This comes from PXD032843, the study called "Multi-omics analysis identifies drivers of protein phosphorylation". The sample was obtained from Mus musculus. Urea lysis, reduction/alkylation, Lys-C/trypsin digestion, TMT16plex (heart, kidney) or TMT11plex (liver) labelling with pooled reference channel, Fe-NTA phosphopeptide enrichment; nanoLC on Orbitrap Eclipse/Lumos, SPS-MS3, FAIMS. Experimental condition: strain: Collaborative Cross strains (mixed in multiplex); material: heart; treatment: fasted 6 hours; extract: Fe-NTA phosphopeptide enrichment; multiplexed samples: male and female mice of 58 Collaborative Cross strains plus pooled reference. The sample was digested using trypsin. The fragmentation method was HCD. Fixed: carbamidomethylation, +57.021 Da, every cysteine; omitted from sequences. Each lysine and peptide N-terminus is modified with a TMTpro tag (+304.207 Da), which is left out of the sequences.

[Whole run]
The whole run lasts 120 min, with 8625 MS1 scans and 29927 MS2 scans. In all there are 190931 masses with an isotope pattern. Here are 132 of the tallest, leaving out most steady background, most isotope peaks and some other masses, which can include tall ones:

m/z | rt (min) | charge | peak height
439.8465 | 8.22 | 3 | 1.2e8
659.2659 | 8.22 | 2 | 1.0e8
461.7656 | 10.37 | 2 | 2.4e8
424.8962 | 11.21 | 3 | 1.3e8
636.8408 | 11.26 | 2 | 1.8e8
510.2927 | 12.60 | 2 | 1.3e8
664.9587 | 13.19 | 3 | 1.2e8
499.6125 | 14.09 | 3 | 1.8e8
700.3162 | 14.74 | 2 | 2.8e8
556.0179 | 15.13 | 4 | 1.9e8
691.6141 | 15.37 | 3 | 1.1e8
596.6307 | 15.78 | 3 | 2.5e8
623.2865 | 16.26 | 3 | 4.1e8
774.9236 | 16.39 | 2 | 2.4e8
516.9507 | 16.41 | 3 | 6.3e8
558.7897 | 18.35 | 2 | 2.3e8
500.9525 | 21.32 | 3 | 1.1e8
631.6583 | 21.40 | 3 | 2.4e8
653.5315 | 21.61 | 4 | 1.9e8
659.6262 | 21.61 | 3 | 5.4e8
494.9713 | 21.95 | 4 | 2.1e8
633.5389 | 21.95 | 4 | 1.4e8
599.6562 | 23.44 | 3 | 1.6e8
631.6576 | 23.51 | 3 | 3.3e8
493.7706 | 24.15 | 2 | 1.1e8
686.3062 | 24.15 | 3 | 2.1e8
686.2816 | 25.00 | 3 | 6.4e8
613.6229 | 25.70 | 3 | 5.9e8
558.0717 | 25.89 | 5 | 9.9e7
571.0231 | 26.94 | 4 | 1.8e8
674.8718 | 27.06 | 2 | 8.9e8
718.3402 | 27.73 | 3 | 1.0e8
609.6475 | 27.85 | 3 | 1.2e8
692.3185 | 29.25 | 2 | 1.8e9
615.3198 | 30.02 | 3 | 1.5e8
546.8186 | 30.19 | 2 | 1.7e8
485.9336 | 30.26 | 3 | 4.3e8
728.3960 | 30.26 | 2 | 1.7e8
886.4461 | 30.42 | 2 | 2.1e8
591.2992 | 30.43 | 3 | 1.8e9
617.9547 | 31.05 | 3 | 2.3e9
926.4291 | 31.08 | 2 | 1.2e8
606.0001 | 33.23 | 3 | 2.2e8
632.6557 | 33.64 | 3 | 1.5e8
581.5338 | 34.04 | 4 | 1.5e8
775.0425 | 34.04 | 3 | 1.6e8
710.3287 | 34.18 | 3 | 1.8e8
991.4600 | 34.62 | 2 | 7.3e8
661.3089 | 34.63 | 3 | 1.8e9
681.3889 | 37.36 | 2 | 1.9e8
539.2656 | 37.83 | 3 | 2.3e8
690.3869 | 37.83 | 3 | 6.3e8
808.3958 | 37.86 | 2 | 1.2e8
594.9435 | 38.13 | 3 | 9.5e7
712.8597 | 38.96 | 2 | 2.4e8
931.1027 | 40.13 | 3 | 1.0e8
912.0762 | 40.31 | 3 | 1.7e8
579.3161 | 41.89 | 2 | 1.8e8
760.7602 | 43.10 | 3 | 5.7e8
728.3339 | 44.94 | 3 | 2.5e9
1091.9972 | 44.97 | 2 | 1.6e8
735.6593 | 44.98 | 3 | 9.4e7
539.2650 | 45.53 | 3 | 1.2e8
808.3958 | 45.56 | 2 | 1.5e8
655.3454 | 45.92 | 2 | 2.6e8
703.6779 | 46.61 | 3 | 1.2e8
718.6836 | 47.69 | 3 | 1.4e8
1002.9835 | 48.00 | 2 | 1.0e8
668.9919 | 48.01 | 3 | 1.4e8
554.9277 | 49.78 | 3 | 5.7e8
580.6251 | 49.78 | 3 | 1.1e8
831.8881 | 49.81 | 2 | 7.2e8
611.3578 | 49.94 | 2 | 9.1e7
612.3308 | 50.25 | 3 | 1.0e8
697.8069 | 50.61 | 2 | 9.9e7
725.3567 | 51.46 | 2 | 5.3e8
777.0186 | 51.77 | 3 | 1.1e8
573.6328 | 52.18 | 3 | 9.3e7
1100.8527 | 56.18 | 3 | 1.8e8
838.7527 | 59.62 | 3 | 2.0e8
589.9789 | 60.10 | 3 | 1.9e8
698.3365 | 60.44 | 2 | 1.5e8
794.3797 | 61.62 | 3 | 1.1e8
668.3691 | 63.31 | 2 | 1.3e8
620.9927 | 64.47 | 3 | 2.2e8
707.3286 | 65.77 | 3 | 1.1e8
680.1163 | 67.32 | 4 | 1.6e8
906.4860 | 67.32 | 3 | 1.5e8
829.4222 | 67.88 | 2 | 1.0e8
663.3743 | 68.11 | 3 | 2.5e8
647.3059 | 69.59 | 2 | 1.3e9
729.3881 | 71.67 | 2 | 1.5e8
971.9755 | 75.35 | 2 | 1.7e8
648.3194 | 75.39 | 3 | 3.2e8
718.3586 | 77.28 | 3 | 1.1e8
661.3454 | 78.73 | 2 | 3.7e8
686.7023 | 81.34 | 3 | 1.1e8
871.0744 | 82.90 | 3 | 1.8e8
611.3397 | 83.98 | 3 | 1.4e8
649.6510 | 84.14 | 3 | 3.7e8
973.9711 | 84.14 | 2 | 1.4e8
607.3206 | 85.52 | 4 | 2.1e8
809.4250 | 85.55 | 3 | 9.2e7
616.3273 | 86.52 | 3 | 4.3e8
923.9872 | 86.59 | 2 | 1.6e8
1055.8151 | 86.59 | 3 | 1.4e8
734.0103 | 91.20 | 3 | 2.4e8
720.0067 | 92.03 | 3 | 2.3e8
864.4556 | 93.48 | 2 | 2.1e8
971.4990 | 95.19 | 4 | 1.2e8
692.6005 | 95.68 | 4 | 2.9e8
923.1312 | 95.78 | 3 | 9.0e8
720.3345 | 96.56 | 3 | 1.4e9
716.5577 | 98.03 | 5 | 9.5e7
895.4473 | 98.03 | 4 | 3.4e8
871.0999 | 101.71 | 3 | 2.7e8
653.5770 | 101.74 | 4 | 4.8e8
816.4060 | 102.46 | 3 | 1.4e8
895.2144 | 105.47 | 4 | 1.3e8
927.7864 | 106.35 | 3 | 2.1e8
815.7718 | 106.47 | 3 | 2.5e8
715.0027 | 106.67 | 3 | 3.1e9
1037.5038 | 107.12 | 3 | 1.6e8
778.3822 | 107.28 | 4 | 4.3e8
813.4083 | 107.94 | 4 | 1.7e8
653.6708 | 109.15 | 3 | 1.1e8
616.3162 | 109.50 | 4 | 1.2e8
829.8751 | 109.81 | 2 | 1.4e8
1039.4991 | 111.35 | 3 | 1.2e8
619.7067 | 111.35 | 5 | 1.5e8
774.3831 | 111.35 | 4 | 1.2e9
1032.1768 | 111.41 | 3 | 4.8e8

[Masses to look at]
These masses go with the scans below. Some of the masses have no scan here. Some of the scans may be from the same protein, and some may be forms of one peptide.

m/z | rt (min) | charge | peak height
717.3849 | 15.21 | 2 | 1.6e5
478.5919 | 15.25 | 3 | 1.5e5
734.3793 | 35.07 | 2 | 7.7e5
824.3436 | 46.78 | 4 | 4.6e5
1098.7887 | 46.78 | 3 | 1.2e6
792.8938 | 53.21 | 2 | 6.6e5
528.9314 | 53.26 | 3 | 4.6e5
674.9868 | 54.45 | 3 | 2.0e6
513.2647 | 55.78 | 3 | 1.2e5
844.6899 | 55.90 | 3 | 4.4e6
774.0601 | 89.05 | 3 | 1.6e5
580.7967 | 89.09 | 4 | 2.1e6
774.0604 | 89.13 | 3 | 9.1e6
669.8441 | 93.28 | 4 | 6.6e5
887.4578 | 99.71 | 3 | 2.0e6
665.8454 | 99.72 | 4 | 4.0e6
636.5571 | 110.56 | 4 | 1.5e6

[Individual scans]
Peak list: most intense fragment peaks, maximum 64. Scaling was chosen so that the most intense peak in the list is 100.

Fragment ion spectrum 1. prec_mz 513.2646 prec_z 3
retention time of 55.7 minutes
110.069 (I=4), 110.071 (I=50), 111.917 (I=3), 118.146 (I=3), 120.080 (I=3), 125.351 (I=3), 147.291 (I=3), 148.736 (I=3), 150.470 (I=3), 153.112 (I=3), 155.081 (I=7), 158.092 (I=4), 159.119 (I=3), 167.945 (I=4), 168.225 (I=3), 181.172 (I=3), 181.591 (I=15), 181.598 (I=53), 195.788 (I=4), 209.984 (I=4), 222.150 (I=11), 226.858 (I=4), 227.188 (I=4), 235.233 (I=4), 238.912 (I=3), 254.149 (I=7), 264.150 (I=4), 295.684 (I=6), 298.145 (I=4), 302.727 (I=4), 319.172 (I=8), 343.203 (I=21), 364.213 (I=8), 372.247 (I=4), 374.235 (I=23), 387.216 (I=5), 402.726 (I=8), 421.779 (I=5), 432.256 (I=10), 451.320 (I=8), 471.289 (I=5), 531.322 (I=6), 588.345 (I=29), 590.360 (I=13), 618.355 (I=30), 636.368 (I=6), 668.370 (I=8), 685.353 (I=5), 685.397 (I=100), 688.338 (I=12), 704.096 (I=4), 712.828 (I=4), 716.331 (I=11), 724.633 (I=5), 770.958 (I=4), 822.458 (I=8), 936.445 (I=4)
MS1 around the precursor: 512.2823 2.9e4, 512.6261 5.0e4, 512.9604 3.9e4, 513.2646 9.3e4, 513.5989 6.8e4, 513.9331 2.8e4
Peptide call: S[Phospho]PFHPGVLGSR - almost certain
Source protein: RIKEN cDNA 2900026A02 gene (2900026A02Rik, A0A1B0GR85)
Annotation:
110.069 (I=4) = ?, 110.071 (I=50) = H immonium, 111.917 (I=3) = ?, 118.146 (I=3) = ?, 120.080 (I=3) = F immonium, 125.351 (I=3) = ?, 147.291 (I=3) = ?, 148.736 (I=3) = ?, 150.470 (I=3) = ?, 153.112 (I=3) = ?, 155.081 (I=7) = PG internal, 158.092 (I=4) = y1-NH3, 159.119 (I=3) = ?, 167.945 (I=4) = ?, 168.225 (I=3) = ?, 181.172 (I=3) = ?, 181.591 (I=15) = ?, 181.598 (I=53) = ?, 195.788 (I=4) = ?, 209.984 (I=4) = ?, 222.150 (I=11) = ?, 226.858 (I=4) = ?, 227.188 (I=4) = ?, 235.233 (I=4) = ?, 238.912 (I=3) = ?, 254.149 (I=7) = PGV internal, 264.150 (I=4) = ?, 295.684 (I=6) = ?, 298.145 (I=4) = ?, 302.727 (I=4) = ?, 319.172 (I=8) = y3, 343.203 (I=21) = y7 2+, 364.213 (I=8) = ?, 372.247 (I=4) = ?, 374.235 (I=23) = ?, 387.216 (I=5) = ?, 402.726 (I=8) = y8-H2O 2+, 421.779 (I=5) = ?, 432.256 (I=10) = y4, 451.320 (I=8) = ?, 471.289 (I=5) = b2-H3PO4, 531.322 (I=6) = y5, 588.345 (I=29) = y6, 590.360 (I=13) = ?, 618.355 (I=30) = b3-H3PO4, 636.368 (I=6) = ?, 668.370 (I=8) = y7-NH3, 685.353 (I=5) = ?, 685.397 (I=100) = y7, 688.338 (I=12) = a3, 704.096 (I=4) = ?, 712.828 (I=4) = ?, 716.331 (I=11) = b3, 724.633 (I=5) = ?, 770.958 (I=4) = ?, 822.458 (I=8) = y8, 936.445 (I=4) = ?

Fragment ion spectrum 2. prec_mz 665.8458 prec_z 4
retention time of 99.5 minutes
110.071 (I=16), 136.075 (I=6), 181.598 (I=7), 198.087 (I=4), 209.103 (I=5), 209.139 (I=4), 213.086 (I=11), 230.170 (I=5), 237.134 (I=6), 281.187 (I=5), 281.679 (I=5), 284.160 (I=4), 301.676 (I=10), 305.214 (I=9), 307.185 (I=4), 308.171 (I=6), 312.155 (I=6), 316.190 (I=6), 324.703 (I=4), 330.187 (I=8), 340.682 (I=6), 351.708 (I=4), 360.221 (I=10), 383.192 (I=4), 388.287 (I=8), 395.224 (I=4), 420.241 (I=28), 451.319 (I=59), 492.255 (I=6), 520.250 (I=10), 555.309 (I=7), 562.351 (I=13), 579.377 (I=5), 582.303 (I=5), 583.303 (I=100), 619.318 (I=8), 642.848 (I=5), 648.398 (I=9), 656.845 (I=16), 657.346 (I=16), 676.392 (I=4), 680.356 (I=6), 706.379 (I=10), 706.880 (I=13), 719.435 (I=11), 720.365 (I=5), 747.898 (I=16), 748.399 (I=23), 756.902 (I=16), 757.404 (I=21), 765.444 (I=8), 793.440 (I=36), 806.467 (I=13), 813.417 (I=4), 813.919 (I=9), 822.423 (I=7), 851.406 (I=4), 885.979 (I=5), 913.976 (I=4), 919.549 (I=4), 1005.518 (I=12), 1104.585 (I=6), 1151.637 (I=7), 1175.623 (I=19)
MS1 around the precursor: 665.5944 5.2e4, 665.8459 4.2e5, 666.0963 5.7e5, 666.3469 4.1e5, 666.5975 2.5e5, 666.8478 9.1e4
Peptide call: DYPLPDVAHVTMLSAS[Phospho]QK - almost certain
Source protein: Cytochrome c oxidase subunit 4 isoform 1, mitochondrial (Cox4i1, P19783)
Annotation:
110.071 (I=16) = H immonium, 136.075 (I=6) = Y immonium, 181.598 (I=7) = ?, 198.087 (I=4) = ?, 209.103 (I=5) = AH internal, 209.139 (I=4) = HV-CO internal, 213.086 (I=11) = PD internal, 230.170 (I=5) = ?, 237.134 (I=6) = HV internal, 281.187 (I=5) = ?, 281.679 (I=5) = y2-NH3 2+, 284.160 (I=4) = ?, 301.676 (I=10) = ?, 305.214 (I=9) = intact tag, 307.185 (I=4) = ?, 308.171 (I=6) = VAH internal, 312.155 (I=6) = PDV internal, 316.190 (I=6) = ?, 324.703 (I=4) = y3-H3PO4 2+, 330.187 (I=8) = ?, 340.682 (I=6) = ?, 351.708 (I=4) = ?, 360.221 (I=10) = y4-H3PO4 2+, 383.192 (I=4) = PDVA internal, 388.287 (I=8) = ?, 395.224 (I=4) = ?, 420.241 (I=28) = b1, 451.319 (I=59) = y1, 492.255 (I=6) = ?, 520.250 (I=10) = PDVAH internal, 555.309 (I=7) = a2, 562.351 (I=13) = y2-NH3, 579.377 (I=5) = y2, 582.303 (I=5) = ?, 583.303 (I=100) = b2, 619.318 (I=8) = PDVAHV internal, 642.848 (I=5) = ?, 648.398 (I=9) = y3-H3PO4, 656.845 (I=16) = b9 2+, 657.346 (I=16) = b9 2+ isotope, 676.392 (I=4) = ?, 680.356 (I=6) = b3, 706.379 (I=10) = b10 2+, 706.880 (I=13) = b10 2+ isotope, 719.435 (I=11) = y4-H3PO4, 720.365 (I=5) = ?, 747.898 (I=16) = b11-H2O 2+, 748.399 (I=23) = b11-H2O 2+ isotope, 756.902 (I=16) = b11 2+, 757.404 (I=21) = b11 2+ isotope, 765.444 (I=8) = a4, 793.440 (I=36) = b4, 806.467 (I=13) = y5-H3PO4, 813.417 (I=4) = b12-H2O 2+, 813.919 (I=9) = ?, 822.423 (I=7) = b12 2+, 851.406 (I=4) = ?, 885.979 (I=5) = ?, 913.976 (I=4) = ?, 919.549 (I=4) = y6-H3PO4, 1005.518 (I=12) = b6, 1104.585 (I=6) = b7, 1151.637 (I=7) = y8-H3PO4, 1175.623 (I=19) = b8

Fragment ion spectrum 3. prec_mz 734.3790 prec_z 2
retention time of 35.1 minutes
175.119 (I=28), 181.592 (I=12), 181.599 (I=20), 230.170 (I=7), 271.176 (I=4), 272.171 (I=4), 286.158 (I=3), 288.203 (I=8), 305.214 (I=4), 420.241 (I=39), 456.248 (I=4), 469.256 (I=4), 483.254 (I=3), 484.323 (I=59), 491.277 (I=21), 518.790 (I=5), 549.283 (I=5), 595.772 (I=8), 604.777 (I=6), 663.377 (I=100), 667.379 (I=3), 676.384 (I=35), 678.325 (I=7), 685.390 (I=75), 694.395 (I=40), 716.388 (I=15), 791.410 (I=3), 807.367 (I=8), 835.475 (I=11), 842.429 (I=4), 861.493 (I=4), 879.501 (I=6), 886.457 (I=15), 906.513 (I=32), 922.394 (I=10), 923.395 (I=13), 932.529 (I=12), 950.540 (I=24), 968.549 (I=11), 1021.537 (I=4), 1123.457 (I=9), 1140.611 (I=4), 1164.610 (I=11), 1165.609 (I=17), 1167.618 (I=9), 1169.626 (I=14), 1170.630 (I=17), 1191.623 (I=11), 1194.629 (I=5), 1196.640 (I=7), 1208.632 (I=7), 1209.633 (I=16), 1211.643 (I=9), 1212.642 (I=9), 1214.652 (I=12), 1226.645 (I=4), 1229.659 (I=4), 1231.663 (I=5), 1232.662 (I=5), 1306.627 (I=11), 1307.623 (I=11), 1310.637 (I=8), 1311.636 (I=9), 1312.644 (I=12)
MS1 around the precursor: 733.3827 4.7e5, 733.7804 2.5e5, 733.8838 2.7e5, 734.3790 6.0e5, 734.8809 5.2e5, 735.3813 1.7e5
Peptide call: DAPQTS[Phospho]PVLR - highly likely
Source protein: RIKEN cDNA 2900026A02 gene (2900026A02Rik, A0A1B0GR85)
Annotation:
175.119 (I=28) = y1, 181.592 (I=12) = ?, 181.599 (I=20) = ?, 230.170 (I=7) = ?, 271.176 (I=4) = y2-NH3, 272.171 (I=4) = ?, 286.158 (I=3) = ?, 288.203 (I=8) = y2, 305.214 (I=4) = intact tag, 420.241 (I=39) = b1, 456.248 (I=4) = ?, 469.256 (I=4) = ?, 483.254 (I=3) = ?, 484.323 (I=59) = y4, 491.277 (I=21) = b2, 518.790 (I=5) = ?, 549.283 (I=5) = ?, 595.772 (I=8) = ?, 604.777 (I=6) = ?, 663.377 (I=100) = ?, 667.379 (I=3) = ?, 676.384 (I=35) = ?, 678.325 (I=7) = ?, 685.390 (I=75) = parent-H3PO4 2+, 694.395 (I=40) = ?, 716.388 (I=15) = b4, 791.410 (I=3) = ?, 807.367 (I=8) = ?, 835.475 (I=11) = ?, 842.429 (I=4) = ?, 861.493 (I=4) = ?, 879.501 (I=6) = y8-H3PO4, 886.457 (I=15) = b6-H3PO4, 906.513 (I=32) = ?, 922.394 (I=10) = ?, 923.395 (I=13) = ?, 932.529 (I=12) = ?, 950.540 (I=24) = y9-H3PO4, 968.549 (I=11) = ?, 1021.537 (I=4) = ?, 1123.457 (I=9) = ?, 1140.611 (I=4) = ?, 1164.610 (I=11) = ?, 1165.609 (I=17) = ?, 1167.618 (I=9) = ?, 1169.626 (I=14) = ?, 1170.630 (I=17) = ?, 1191.623 (I=11) = ?, 1194.629 (I=5) = ?, 1196.640 (I=7) = ?, 1208.632 (I=7) = ?, 1209.633 (I=16) = ?, 1211.643 (I=9) = ?, 1212.642 (I=9) = ?, 1214.652 (I=12) = ?, 1226.645 (I=4) = ?, 1229.659 (I=4) = ?, 1231.663 (I=5) = ?, 1232.662 (I=5) = ?, 1306.627 (I=11) = ?, 1307.623 (I=11) = ?, 1310.637 (I=8) = ?, 1311.636 (I=9) = ?, 1312.644 (I=12) = ?

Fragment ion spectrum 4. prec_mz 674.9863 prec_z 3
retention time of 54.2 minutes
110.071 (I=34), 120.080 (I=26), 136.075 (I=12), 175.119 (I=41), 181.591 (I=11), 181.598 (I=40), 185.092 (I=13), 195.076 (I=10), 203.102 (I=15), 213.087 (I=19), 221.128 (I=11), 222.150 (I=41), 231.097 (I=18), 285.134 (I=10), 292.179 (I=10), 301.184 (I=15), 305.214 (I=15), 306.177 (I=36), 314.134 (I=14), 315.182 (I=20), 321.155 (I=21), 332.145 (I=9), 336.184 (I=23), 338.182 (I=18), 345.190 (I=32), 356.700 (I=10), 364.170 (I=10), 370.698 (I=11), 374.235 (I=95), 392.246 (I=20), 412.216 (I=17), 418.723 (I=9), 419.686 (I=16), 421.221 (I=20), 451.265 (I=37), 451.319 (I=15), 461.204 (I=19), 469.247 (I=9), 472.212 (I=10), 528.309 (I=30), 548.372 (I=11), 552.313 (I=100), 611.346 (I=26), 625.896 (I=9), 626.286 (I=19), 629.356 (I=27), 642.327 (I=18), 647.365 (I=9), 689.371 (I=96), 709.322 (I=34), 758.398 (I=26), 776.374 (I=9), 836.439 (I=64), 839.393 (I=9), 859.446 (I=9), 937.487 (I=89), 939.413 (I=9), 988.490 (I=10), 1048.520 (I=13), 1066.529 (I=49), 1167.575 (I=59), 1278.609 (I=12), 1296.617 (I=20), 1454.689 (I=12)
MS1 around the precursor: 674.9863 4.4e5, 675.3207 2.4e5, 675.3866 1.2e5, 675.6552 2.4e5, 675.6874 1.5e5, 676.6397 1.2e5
Peptide call: S[Phospho]PGTETETFHTIYR - almost certain
Source protein: Transmembrane protein 186 (Tmem186, Q9CR76)
Annotation:
110.071 (I=34) = H immonium, 120.080 (I=26) = F immonium, 136.075 (I=12) = Y immonium, 175.119 (I=41) = y1, 181.591 (I=11) = ?, 181.598 (I=40) = ?, 185.092 (I=13) = ?, 195.076 (I=10) = ?, 203.102 (I=15) = TE-CO internal, 213.087 (I=19) = TE-H2O internal, 221.128 (I=11) = ?, 222.150 (I=41) = ?, 231.097 (I=18) = TE internal, 285.134 (I=10) = FH internal, 292.179 (I=10) = ?, 301.184 (I=15) = ?, 305.214 (I=15) = intact tag, 306.177 (I=36) = ?, 314.134 (I=14) = TET-H2O internal, 315.182 (I=20) = ?, 321.155 (I=21) = y2-NH3, 332.145 (I=9) = TET internal, 336.184 (I=23) = y5-H2O 2+, 338.182 (I=18) = y2, 345.190 (I=32) = y5 2+, 356.700 (I=10) = ?, 364.170 (I=10) = ?, 370.698 (I=11) = ?, 374.235 (I=95) = ?, 392.246 (I=20) = ?, 412.216 (I=17) = ?, 418.723 (I=9) = y6 2+, 419.686 (I=16) = ?, 421.221 (I=20) = ?, 451.265 (I=37) = y3, 451.319 (I=15) = ?, 461.204 (I=19) = ?, 469.247 (I=9) = y7 2+, 472.212 (I=10) = b1, 528.309 (I=30) = b3-H3PO4, 548.372 (I=11) = ?, 552.313 (I=100) = y4, 611.346 (I=26) = ?, 625.896 (I=9) = ?, 626.286 (I=19) = b3, 629.356 (I=27) = b4-H3PO4, 642.327 (I=18) = parent-H3PO4 3+, 647.365 (I=9) = ?, 689.371 (I=96) = y5, 709.322 (I=34) = b4-H2O, 758.398 (I=26) = b5-H3PO4, 776.374 (I=9) = y13 2+, 836.439 (I=64) = y6, 839.393 (I=9) = ?, 859.446 (I=9) = b6-H3PO4, 937.487 (I=89) = y7, 939.413 (I=9) = b6-H2O, 988.490 (I=10) = b7-H3PO4, 1048.520 (I=13) = y8-H2O, 1066.529 (I=49) = y8, 1167.575 (I=59) = y9, 1278.609 (I=12) = y10-H2O, 1296.617 (I=20) = y10, 1454.689 (I=12) = y12

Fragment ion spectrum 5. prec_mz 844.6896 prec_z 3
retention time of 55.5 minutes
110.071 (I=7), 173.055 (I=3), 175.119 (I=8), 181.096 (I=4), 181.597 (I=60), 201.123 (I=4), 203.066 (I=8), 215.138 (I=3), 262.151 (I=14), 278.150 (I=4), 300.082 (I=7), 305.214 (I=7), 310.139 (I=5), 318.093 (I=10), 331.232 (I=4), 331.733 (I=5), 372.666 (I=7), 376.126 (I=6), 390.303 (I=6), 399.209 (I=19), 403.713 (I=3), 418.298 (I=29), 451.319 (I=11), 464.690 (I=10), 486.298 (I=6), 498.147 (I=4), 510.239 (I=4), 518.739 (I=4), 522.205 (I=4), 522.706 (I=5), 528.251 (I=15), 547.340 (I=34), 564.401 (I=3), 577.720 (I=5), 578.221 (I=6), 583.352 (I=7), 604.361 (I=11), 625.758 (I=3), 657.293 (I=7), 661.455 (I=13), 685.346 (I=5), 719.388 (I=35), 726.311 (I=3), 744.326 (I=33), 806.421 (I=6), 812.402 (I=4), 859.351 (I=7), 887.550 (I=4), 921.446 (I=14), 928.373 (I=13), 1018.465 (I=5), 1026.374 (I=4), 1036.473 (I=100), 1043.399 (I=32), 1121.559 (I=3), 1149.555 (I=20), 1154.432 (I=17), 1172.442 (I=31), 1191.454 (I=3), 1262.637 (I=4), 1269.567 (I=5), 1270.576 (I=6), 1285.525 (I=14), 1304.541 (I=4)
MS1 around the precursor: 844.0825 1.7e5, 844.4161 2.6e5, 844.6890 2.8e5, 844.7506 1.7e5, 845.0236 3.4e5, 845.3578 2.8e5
Peptide call: LEGDSDDLLEDS[Phospho]DSEEHSR - almost certain
Source protein: Dual E2 ubiquitin-conjugating enzyme/E3 ubiquitin-protein ligase BIRC6 (Birc6, O88738)
Annotation:
110.071 (I=7) = H immonium, 173.055 (I=3) = GD internal, 175.119 (I=8) = y1, 181.096 (I=4) = ?, 181.597 (I=60) = ?, 201.123 (I=4) = ?, 203.066 (I=8) = DS internal, 215.138 (I=3) = ?, 262.151 (I=14) = y2, 278.150 (I=4) = ?, 300.082 (I=7) = DSD-H2O internal, 305.214 (I=7) = intact tag, 310.139 (I=5) = ?, 318.093 (I=10) = DSD internal, 331.232 (I=4) = ?, 331.733 (I=5) = ?, 372.666 (I=7) = y6 2+, 376.126 (I=6) = ?, 390.303 (I=6) = a1, 399.209 (I=19) = y3, 403.713 (I=3) = ?, 418.298 (I=29) = b1, 451.319 (I=11) = ?, 464.690 (I=10) = y8-H3PO4 2+, 486.298 (I=6) = ?, 498.147 (I=4) = ?, 510.239 (I=4) = y4-H2O, 518.739 (I=4) = ?, 522.205 (I=4) = y9-H3PO4 2+, 522.706 (I=5) = y9-H3PO4 2+ isotope, 528.251 (I=15) = y4, 547.340 (I=34) = b2, 564.401 (I=3) = ?, 577.720 (I=5) = ?, 578.221 (I=6) = ?, 583.352 (I=7) = ?, 604.361 (I=11) = b3, 625.758 (I=3) = ?, 657.293 (I=7) = y5, 661.455 (I=13) = ?, 685.346 (I=5) = ?, 719.388 (I=35) = b4, 726.311 (I=3) = y6-H2O, 744.326 (I=33) = y6, 806.421 (I=6) = b5, 812.402 (I=4) = ?, 859.351 (I=7) = y7, 887.550 (I=4) = ?, 921.446 (I=14) = b6, 928.373 (I=13) = y8-H3PO4, 1018.465 (I=5) = b7-H2O, 1026.374 (I=4) = ?, 1036.473 (I=100) = b7, 1043.399 (I=32) = y9-H3PO4, 1121.559 (I=3) = a8, 1149.555 (I=20) = b8, 1154.432 (I=17) = ?, 1172.442 (I=31) = y10-H3PO4, 1191.454 (I=3) = ?, 1262.637 (I=4) = b9, 1269.567 (I=5) = ?, 1270.576 (I=6) = ?, 1285.525 (I=14) = y11-H3PO4, 1304.541 (I=4) = ?

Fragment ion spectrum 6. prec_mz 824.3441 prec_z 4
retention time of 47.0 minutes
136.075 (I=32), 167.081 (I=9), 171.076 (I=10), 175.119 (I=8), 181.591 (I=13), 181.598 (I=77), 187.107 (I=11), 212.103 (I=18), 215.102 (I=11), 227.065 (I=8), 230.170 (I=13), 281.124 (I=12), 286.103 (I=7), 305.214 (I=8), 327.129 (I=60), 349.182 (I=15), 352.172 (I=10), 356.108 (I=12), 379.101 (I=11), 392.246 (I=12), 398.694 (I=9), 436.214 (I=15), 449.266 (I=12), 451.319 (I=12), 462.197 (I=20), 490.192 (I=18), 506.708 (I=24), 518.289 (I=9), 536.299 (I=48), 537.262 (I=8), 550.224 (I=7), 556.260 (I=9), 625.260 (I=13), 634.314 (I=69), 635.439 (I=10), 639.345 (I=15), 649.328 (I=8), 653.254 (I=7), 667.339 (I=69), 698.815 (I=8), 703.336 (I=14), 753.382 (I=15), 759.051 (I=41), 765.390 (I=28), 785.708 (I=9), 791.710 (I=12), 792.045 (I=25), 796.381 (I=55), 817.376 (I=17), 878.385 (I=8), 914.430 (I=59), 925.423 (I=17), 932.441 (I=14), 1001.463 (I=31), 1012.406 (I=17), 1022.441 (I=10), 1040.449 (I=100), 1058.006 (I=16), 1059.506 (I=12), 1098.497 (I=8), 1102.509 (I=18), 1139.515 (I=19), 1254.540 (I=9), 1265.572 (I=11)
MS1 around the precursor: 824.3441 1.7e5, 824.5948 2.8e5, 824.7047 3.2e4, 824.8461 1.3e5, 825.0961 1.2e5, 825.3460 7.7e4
Peptide call: SGSMEEDVDTSPGGDYYTSPNS[Phospho]PTSSSR - almost certain
Source protein: Nuclear factor 1 C-type (Nfic, P70255)
Annotation:
136.075 (I=32) = Y immonium, 167.081 (I=9) = ?, 171.076 (I=10) = ?, 175.119 (I=8) = y1, 181.591 (I=13) = ?, 181.598 (I=77) = ?, 187.107 (I=11) = DV-CO internal, 212.103 (I=18) = PN internal, 215.102 (I=11) = DV internal, 227.065 (I=8) = ?, 230.170 (I=13) = ?, 281.124 (I=12) = ?, 286.103 (I=7) = ?, 305.214 (I=8) = intact tag, 327.129 (I=60) = PGGD internal, 349.182 (I=15) = y3, 352.172 (I=10) = y7-H3PO4 2+, 356.108 (I=12) = ?, 379.101 (I=11) = PNS[Phospho] internal, 392.246 (I=12) = b1, 398.694 (I=9) = ?, 436.214 (I=15) = y4, 449.266 (I=12) = b2, 451.319 (I=12) = ?, 462.197 (I=20) = ?, 490.192 (I=18) = PGGDY internal, 506.708 (I=24) = y9 2+, 518.289 (I=9) = b3-H2O, 536.299 (I=48) = b3, 537.262 (I=8) = y5, 550.224 (I=7) = y10 2+, 556.260 (I=9) = ?, 625.260 (I=13) = ?, 634.314 (I=69) = y6, 635.439 (I=10) = ?, 639.345 (I=15) = a4, 649.328 (I=8) = b4-H2O, 653.254 (I=7) = PGGDYY internal, 667.339 (I=69) = b4, 698.815 (I=8) = ?, 703.336 (I=14) = y7-H3PO4, 753.382 (I=15) = ?, 759.051 (I=41) = ?, 765.390 (I=28) = ?, 785.708 (I=9) = ?, 791.710 (I=12) = ?, 792.045 (I=25) = ?, 796.381 (I=55) = b5, 817.376 (I=17) = y8-H3PO4, 878.385 (I=8) = ?, 914.430 (I=59) = y9-H3PO4, 925.423 (I=17) = b6, 932.441 (I=14) = ?, 1001.463 (I=31) = y10-H3PO4, 1012.406 (I=17) = y9, 1022.441 (I=10) = b7-H2O, 1040.449 (I=100) = b7, 1058.006 (I=16) = ?, 1059.506 (I=12) = ?, 1098.497 (I=8) = ?, 1102.509 (I=18) = y11-H3PO4, 1139.515 (I=19) = b8, 1254.540 (I=9) = b9, 1265.572 (I=11) = y12-H3PO4

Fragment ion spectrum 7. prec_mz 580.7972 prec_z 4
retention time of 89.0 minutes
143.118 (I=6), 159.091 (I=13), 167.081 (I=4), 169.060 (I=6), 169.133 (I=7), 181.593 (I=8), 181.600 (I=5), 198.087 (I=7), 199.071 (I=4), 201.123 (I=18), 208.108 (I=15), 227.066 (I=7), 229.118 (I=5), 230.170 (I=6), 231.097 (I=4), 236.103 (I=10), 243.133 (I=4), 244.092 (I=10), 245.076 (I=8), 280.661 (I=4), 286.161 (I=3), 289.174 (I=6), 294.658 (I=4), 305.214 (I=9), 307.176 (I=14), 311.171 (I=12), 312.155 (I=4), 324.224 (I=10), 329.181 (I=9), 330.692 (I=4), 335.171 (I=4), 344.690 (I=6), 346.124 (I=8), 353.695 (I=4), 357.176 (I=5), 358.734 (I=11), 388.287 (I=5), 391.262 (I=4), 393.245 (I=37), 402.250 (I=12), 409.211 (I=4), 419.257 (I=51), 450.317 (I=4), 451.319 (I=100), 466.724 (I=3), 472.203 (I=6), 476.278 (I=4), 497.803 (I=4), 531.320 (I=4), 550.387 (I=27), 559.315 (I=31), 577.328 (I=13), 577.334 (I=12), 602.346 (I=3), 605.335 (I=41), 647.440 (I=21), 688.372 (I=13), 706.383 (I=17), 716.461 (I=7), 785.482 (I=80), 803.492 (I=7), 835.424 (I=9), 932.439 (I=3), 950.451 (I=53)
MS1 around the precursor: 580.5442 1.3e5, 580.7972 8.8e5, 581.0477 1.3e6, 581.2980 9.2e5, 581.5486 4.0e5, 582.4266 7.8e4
Peptide call: NWTEDIEGGISS[Phospho]PVK - almost certain
Source protein: Nuclear factor 1 C-type (Nfic, P70255)
Annotation:
143.118 (I=6) = ?, 159.091 (I=13) = W immonium, 167.081 (I=4) = ?, 169.060 (I=6) = ?, 169.133 (I=7) = ?, 181.593 (I=8) = ?, 181.600 (I=5) = ?, 198.087 (I=7) = ?, 199.071 (I=4) = ?, 201.123 (I=18) = IS internal, 208.108 (I=15) = ?, 227.066 (I=7) = ED-H2O internal, 229.118 (I=5) = DI internal, 230.170 (I=6) = ?, 231.097 (I=4) = TE internal, 236.103 (I=10) = ?, 243.133 (I=4) = IE internal, 244.092 (I=10) = EGG internal, 245.076 (I=8) = ED internal, 280.661 (I=4) = ?, 286.161 (I=3) = ?, 289.174 (I=6) = ?, 294.658 (I=4) = ?, 305.214 (I=9) = intact tag, 307.176 (I=14) = ?, 311.171 (I=12) = ?, 312.155 (I=4) = ?, 324.224 (I=10) = y3 2+, 329.181 (I=9) = ?, 330.692 (I=4) = ?, 335.171 (I=4) = ?, 344.690 (I=6) = ?, 346.124 (I=8) = TED internal, 353.695 (I=4) = ?, 357.176 (I=5) = IEGG internal, 358.734 (I=11) = y4-H3PO4 2+, 388.287 (I=5) = ?, 391.262 (I=4) = a1, 393.245 (I=37) = ?, 402.250 (I=12) = y5-H3PO4 2+, 409.211 (I=4) = ?, 419.257 (I=51) = b1, 450.317 (I=4) = ?, 451.319 (I=100) = y1, 466.724 (I=3) = ?, 472.203 (I=6) = ?, 476.278 (I=4) = ?, 497.803 (I=4) = ?, 531.320 (I=4) = ?, 550.387 (I=27) = y2, 559.315 (I=31) = ?, 577.328 (I=13) = ?, 577.334 (I=12) = ?, 602.346 (I=3) = ?, 605.335 (I=41) = b2, 647.440 (I=21) = y3, 688.372 (I=13) = b3-H2O, 706.383 (I=17) = b3, 716.461 (I=7) = y4-H3PO4, 785.482 (I=80) = ?, 803.492 (I=7) = y5-H3PO4, 835.424 (I=9) = b4, 932.439 (I=3) = b5-H2O, 950.451 (I=53) = b5

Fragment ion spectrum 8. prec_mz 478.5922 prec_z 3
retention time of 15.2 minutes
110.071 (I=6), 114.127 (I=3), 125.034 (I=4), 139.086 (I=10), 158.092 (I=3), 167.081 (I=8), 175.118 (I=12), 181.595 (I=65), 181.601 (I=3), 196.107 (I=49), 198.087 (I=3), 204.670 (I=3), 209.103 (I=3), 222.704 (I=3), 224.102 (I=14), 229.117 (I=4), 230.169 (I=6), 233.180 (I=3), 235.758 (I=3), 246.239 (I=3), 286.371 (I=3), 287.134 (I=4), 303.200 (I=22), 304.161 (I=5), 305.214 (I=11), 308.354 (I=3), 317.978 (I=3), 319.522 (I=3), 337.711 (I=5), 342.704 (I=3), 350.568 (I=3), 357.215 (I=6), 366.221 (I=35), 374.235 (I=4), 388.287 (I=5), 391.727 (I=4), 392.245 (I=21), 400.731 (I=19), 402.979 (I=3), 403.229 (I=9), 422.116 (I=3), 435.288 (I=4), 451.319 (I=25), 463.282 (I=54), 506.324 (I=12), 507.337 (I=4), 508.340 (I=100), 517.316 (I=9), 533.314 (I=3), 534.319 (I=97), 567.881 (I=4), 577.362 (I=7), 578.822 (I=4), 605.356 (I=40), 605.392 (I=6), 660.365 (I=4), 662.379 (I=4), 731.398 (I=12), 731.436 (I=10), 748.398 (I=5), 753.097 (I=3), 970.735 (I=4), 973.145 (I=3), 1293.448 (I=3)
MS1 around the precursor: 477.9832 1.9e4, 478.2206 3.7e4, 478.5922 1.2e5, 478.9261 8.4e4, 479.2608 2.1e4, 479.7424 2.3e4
Peptide call: SAAAGS[Phospho]PGK - almost certain
Source protein: Pericentrin (Pcnt, P48725)
Annotation:
110.071 (I=6) = ?, 114.127 (I=3) = ?, 125.034 (I=4) = ?, 139.086 (I=10) = ?, 158.092 (I=3) = ?, 167.081 (I=8) = ?, 175.118 (I=12) = ?, 181.595 (I=65) = ?, 181.601 (I=3) = ?, 196.107 (I=49) = ?, 198.087 (I=3) = ?, 204.670 (I=3) = ?, 209.103 (I=3) = ?, 222.704 (I=3) = ?, 224.102 (I=14) = ?, 229.117 (I=4) = ?, 230.169 (I=6) = ?, 233.180 (I=3) = ?, 235.758 (I=3) = ?, 246.239 (I=3) = ?, 286.371 (I=3) = ?, 287.134 (I=4) = ?, 303.200 (I=22) = y3 2+, 304.161 (I=5) = ?, 305.214 (I=11) = intact tag, 308.354 (I=3) = ?, 317.978 (I=3) = ?, 319.522 (I=3) = ?, 337.711 (I=5) = y4-H3PO4 2+, 342.704 (I=3) = ?, 350.568 (I=3) = ?, 357.215 (I=6) = ?, 366.221 (I=35) = y5-H3PO4 2+, 374.235 (I=4) = ?, 388.287 (I=5) = ?, 391.727 (I=4) = ?, 392.245 (I=21) = b1, 400.731 (I=19) = ?, 402.979 (I=3) = ?, 403.229 (I=9) = ?, 422.116 (I=3) = ?, 435.288 (I=4) = a2, 451.319 (I=25) = y1, 463.282 (I=54) = b2, 506.324 (I=12) = a3, 507.337 (I=4) = ?, 508.340 (I=100) = y2, 517.316 (I=9) = ?, 533.314 (I=3) = ?, 534.319 (I=97) = b3, 567.881 (I=4) = ?, 577.362 (I=7) = a4, 578.822 (I=4) = ?, 605.356 (I=40) = b4, 605.392 (I=6) = y3, 660.365 (I=4) = ?, 662.379 (I=4) = b5, 731.398 (I=12) = b6-H3PO4, 731.436 (I=10) = y5-H3PO4, 748.398 (I=5) = ?, 753.097 (I=3) = ?, 970.735 (I=4) = ?, 973.145 (I=3) = ?, 1293.448 (I=3) = ?

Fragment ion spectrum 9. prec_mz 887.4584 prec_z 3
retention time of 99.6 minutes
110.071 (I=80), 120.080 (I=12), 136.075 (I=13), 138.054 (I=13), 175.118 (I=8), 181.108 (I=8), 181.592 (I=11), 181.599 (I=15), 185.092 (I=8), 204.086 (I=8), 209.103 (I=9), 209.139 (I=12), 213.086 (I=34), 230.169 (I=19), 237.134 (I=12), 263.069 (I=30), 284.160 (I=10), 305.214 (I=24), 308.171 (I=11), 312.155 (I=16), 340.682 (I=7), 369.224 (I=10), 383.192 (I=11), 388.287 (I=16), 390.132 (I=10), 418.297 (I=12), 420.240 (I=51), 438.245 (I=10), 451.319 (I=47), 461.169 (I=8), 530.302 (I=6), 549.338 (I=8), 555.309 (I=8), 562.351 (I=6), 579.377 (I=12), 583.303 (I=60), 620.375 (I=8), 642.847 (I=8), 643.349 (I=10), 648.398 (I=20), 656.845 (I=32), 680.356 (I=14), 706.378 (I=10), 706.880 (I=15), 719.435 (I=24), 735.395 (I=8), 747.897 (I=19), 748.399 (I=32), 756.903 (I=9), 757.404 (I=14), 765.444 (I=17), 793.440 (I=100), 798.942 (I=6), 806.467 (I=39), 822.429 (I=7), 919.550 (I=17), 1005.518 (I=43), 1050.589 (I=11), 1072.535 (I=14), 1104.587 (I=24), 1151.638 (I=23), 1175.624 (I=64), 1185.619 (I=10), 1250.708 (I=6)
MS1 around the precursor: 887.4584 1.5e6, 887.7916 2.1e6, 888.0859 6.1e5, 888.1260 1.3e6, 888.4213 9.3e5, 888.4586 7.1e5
Same neutral mass as scan 2, at another charge and at about the same time. The peaks in common include scan 2's b7, b8, b9 2+, b10 2+, b11 2+, b12 2+, y1 and y2.
Peptide call: DYPLPDVAHVTMLSAS[Phospho]QK - almost certain
Source protein: Cytochrome c oxidase subunit 4 isoform 1, mitochondrial (Cox4i1, P19783)
Annotation:
110.071 (I=80) = H immonium, 120.080 (I=12) = ?, 136.075 (I=13) = Y immonium, 138.054 (I=13) = ?, 175.118 (I=8) = ?, 181.108 (I=8) = AH-CO internal, 181.592 (I=11) = ?, 181.599 (I=15) = ?, 185.092 (I=8) = PD-CO internal, 204.086 (I=8) = ?, 209.103 (I=9) = AH internal, 209.139 (I=12) = HV-CO internal, 213.086 (I=34) = PD internal, 230.169 (I=19) = ?, 237.134 (I=12) = HV internal, 263.069 (I=30) = ?, 284.160 (I=10) = ?, 305.214 (I=24) = intact tag, 308.171 (I=11) = VAH internal, 312.155 (I=16) = PDV internal, 340.682 (I=7) = ?, 369.224 (I=10) = ?, 383.192 (I=11) = PDVA internal, 388.287 (I=16) = ?, 390.132 (I=10) = ?, 418.297 (I=12) = ?, 420.240 (I=51) = b1, 438.245 (I=10) = ?, 451.319 (I=47) = y1, 461.169 (I=8) = ?, 530.302 (I=6) = ?, 549.338 (I=8) = ?, 555.309 (I=8) = a2, 562.351 (I=6) = y2-NH3, 579.377 (I=12) = y2, 583.303 (I=60) = b2, 620.375 (I=8) = ?, 642.847 (I=8) = ?, 643.349 (I=10) = ?, 648.398 (I=20) = y3-H3PO4, 656.845 (I=32) = b9 2+, 680.356 (I=14) = b3, 706.378 (I=10) = b10 2+, 706.880 (I=15) = b10 2+ isotope, 719.435 (I=24) = y4-H3PO4, 735.395 (I=8) = ?, 747.897 (I=19) = b11-H2O 2+, 748.399 (I=32) = b11-H2O 2+ isotope, 756.903 (I=9) = b11 2+, 757.404 (I=14) = b11 2+ isotope, 765.444 (I=17) = a4, 793.440 (I=100) = b4, 798.942 (I=6) = ?, 806.467 (I=39) = y5-H3PO4, 822.429 (I=7) = b12 2+, 919.550 (I=17) = y6-H3PO4, 1005.518 (I=43) = b6, 1050.589 (I=11) = y7-H3PO4, 1072.535 (I=14) = ?, 1104.587 (I=24) = b7, 1151.638 (I=23) = y8-H3PO4, 1175.624 (I=64) = b8, 1185.619 (I=10) = ?, 1250.708 (I=6) = y9-H3PO4

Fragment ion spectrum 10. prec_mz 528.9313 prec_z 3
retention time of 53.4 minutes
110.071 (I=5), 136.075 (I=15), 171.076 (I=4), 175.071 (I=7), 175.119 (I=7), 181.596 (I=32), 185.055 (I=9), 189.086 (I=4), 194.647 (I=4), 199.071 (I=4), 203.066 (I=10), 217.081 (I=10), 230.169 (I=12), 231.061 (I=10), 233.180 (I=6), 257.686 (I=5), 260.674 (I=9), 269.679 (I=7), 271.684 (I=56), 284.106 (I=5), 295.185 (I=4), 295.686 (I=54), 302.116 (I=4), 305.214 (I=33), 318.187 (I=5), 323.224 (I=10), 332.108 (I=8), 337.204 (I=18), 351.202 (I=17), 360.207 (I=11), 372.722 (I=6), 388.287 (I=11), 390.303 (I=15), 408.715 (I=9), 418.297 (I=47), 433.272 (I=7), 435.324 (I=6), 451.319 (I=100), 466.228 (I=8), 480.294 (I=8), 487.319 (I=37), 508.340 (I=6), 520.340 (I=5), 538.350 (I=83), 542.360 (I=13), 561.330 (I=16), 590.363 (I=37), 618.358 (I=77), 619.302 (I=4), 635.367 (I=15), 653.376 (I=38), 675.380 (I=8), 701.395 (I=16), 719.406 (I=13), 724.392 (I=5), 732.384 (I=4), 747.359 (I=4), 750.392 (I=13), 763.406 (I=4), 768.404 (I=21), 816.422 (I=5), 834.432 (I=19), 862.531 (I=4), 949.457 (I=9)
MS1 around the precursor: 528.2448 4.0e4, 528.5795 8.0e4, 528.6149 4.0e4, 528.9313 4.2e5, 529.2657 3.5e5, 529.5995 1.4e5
Peptide call: LS[Phospho]MTDDSK - almost certain
Source protein: Dual E2 ubiquitin-conjugating enzyme/E3 ubiquitin-protein ligase BIRC6 (Birc6, O88738)
Annotation:
110.071 (I=5) = ?, 136.075 (I=15) = ?, 171.076 (I=4) = ?, 175.071 (I=7) = DS-CO internal, 175.119 (I=7) = ?, 181.596 (I=32) = ?, 185.055 (I=9) = DS-H2O internal, 189.086 (I=4) = TD-CO internal, 194.647 (I=4) = ?, 199.071 (I=4) = TD-H2O internal, 203.066 (I=10) = DS internal, 217.081 (I=10) = TD internal, 230.169 (I=12) = ?, 231.061 (I=10) = DD internal, 233.180 (I=6) = ?, 257.686 (I=5) = ?, 260.674 (I=9) = y2-H2O 2+, 269.679 (I=7) = y2 2+, 271.684 (I=56) = ?, 284.106 (I=5) = ?, 295.185 (I=4) = ?, 295.686 (I=54) = ?, 302.116 (I=4) = ?, 305.214 (I=33) = intact tag, 318.187 (I=5) = y3-H2O 2+, 323.224 (I=10) = ?, 332.108 (I=8) = TDD internal, 337.204 (I=18) = ?, 351.202 (I=17) = ?, 360.207 (I=11) = ?, 372.722 (I=6) = ?, 388.287 (I=11) = ?, 390.303 (I=15) = a1, 408.715 (I=9) = ?, 418.297 (I=47) = b1, 433.272 (I=7) = ?, 435.324 (I=6) = ?, 451.319 (I=100) = y1, 466.228 (I=8) = ?, 480.294 (I=8) = ?, 487.319 (I=37) = b2-H3PO4, 508.340 (I=6) = ?, 520.340 (I=5) = y2-H2O, 538.350 (I=83) = y2, 542.360 (I=13) = ?, 561.330 (I=16) = ?, 590.363 (I=37) = ?, 618.358 (I=77) = b3-H3PO4, 619.302 (I=4) = ?, 635.367 (I=15) = y3-H2O, 653.376 (I=38) = y3, 675.380 (I=8) = ?, 701.395 (I=16) = ?, 719.406 (I=13) = b4-H3PO4, 724.392 (I=5) = ?, 732.384 (I=4) = ?, 747.359 (I=4) = ?, 750.392 (I=13) = y4-H2O, 763.406 (I=4) = ?, 768.404 (I=21) = y4, 816.422 (I=5) = ?, 834.432 (I=19) = b5-H3PO4, 862.531 (I=4) = ?, 949.457 (I=9) = b6-H3PO4

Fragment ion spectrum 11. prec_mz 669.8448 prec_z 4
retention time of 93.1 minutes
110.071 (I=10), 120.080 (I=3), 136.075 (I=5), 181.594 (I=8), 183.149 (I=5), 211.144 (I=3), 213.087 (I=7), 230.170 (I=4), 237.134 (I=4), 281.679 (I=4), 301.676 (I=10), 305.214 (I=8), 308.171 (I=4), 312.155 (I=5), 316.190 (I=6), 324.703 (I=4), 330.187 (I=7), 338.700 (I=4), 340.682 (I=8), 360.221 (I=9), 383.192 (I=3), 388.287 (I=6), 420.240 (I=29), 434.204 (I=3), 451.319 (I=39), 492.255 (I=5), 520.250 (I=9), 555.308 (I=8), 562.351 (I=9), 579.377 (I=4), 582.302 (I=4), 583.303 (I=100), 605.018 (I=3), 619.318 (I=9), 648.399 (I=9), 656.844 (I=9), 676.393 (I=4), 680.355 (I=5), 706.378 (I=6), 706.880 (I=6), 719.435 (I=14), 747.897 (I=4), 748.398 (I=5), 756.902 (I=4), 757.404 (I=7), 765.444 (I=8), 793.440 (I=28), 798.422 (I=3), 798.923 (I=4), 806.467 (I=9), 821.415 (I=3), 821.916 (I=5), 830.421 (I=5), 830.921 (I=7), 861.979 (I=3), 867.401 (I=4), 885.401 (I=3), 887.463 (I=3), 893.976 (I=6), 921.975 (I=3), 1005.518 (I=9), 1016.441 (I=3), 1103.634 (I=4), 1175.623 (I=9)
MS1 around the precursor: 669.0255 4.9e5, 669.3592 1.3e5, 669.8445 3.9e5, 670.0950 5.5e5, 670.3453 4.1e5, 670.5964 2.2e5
Relative to scan 2, this peptide measures about 16.00 Da heavier. Shared peaks include scan 2's b4, b6, b8, b9 2+, b10 2+, b11 2+, y1 and y2. Moved by the same mass, divided by the ion's charge: that scan's b12 2+ to 830.42.
Peptide call: DYPLPDVAHVTM[Oxidation]LSAS[Phospho]QK - almost certain
Source protein: Cytochrome c oxidase subunit 4 isoform 1, mitochondrial (Cox4i1, P19783)
Annotation:
110.071 (I=10) = H immonium, 120.080 (I=3) = ?, 136.075 (I=5) = Y immonium, 181.594 (I=8) = ?, 183.149 (I=5) = PL-CO internal, 211.144 (I=3) = PL internal, 213.087 (I=7) = PD internal, 230.170 (I=4) = ?, 237.134 (I=4) = HV internal, 281.679 (I=4) = y2-NH3 2+, 301.676 (I=10) = ?, 305.214 (I=8) = intact tag, 308.171 (I=4) = VAH internal, 312.155 (I=5) = PDV internal, 316.190 (I=6) = ?, 324.703 (I=4) = y3-H3PO4 2+, 330.187 (I=7) = ?, 338.700 (I=4) = ?, 340.682 (I=8) = ?, 360.221 (I=9) = y4-H3PO4 2+, 383.192 (I=3) = PDVA internal, 388.287 (I=6) = ?, 420.240 (I=29) = b1, 434.204 (I=3) = ?, 451.319 (I=39) = y1, 492.255 (I=5) = ?, 520.250 (I=9) = PDVAH internal, 555.308 (I=8) = a2, 562.351 (I=9) = y2-NH3, 579.377 (I=4) = y2, 582.302 (I=4) = ?, 583.303 (I=100) = b2, 605.018 (I=3) = ?, 619.318 (I=9) = PDVAHV internal, 648.399 (I=9) = y3-H3PO4, 656.844 (I=9) = b9 2+, 676.393 (I=4) = ?, 680.355 (I=5) = b3, 706.378 (I=6) = b10 2+, 706.880 (I=6) = b10 2+ isotope, 719.435 (I=14) = y4-H3PO4, 747.897 (I=4) = b11-H2O 2+, 748.398 (I=5) = b11-H2O 2+ isotope, 756.902 (I=4) = b11 2+, 757.404 (I=7) = b11 2+ isotope, 765.444 (I=8) = a4, 793.440 (I=28) = b4, 798.422 (I=3) = ?, 798.923 (I=4) = ?, 806.467 (I=9) = y5-H3PO4, 821.415 (I=3) = b12-H2O 2+, 821.916 (I=5) = b12-H2O 2+ isotope, 830.421 (I=5) = b12 2+, 830.921 (I=7) = b12 2+ isotope, 861.979 (I=3) = ?, 867.401 (I=4) = ?, 885.401 (I=3) = ?, 887.463 (I=3) = ?, 893.976 (I=6) = ?, 921.975 (I=3) = ?, 1005.518 (I=9) = b6, 1016.441 (I=3) = ?, 1103.634 (I=4) = ?, 1175.623 (I=9) = b8

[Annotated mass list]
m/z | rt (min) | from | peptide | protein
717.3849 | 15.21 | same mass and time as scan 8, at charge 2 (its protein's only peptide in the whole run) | SAAAGS[Phospho]PGK | Pcnt (rests on one peptide)
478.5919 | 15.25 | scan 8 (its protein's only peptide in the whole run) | SAAAGS[Phospho]PGK | Pcnt (rests on one peptide)
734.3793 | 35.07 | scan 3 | DAPQTS[Phospho]PVLR | RIKEN cDNA 2900026A02 gene (A0A1B0GR85)
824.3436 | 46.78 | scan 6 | SGSMEEDVDTSPGGDYYTSPNS[Phospho]PTSSSR | Nfic
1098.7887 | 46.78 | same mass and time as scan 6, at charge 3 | SGSMEEDVDTSPGGDYYTSPNS[Phospho]PTSSSR | Nfic
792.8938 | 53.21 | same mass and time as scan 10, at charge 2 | LS[Phospho]MTDDSK | Birc6
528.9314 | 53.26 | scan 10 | LS[Phospho]MTDDSK | Birc6
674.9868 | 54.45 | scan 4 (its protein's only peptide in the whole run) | S[Phospho]PGTETETFHTIYR | Tmem186 (rests on one peptide)
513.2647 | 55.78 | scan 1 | S[Phospho]PFHPGVLGSR | RIKEN cDNA 2900026A02 gene (A0A1B0GR85)
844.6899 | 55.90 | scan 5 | LEGDSDDLLEDS[Phospho]DSEEHSR | Birc6
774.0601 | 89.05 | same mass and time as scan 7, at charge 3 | NWTEDIEGGISS[Phospho]PVK | Nfic
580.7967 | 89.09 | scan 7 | NWTEDIEGGISS[Phospho]PVK | Nfic
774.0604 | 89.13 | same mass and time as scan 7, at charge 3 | NWTEDIEGGISS[Phospho]PVK | Nfic
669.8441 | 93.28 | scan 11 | DYPLPDVAHVTM[Oxidation]LSAS[Phospho]QK | Cox4i1
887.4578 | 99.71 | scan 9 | DYPLPDVAHVTMLSAS[Phospho]QK | Cox4i1
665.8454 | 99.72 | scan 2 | DYPLPDVAHVTMLSAS[Phospho]QK | Cox4i1
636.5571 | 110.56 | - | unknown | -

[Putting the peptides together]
- Scans 1 and 3: 2 peptides of RIKEN cDNA 2900026A02 gene (2900026A02Rik, A0A1B0GR85). These scans cover residues 1127-1136 and 1721-1731 of its 1767 residues.
- Scans 5 and 10: 2 peptides of Dual E2 ubiquitin-conjugating enzyme/E3 ubiquitin-protein ligase BIRC6 (Birc6, O88738). These scans cover residues 472-490 and 3600-3607 of its 4882 residues.
- Scans 6 and 7: 2 peptides of Nuclear factor 1 C-type (Nfic, P70255). These scans cover residues 284-326 of its 439 residues.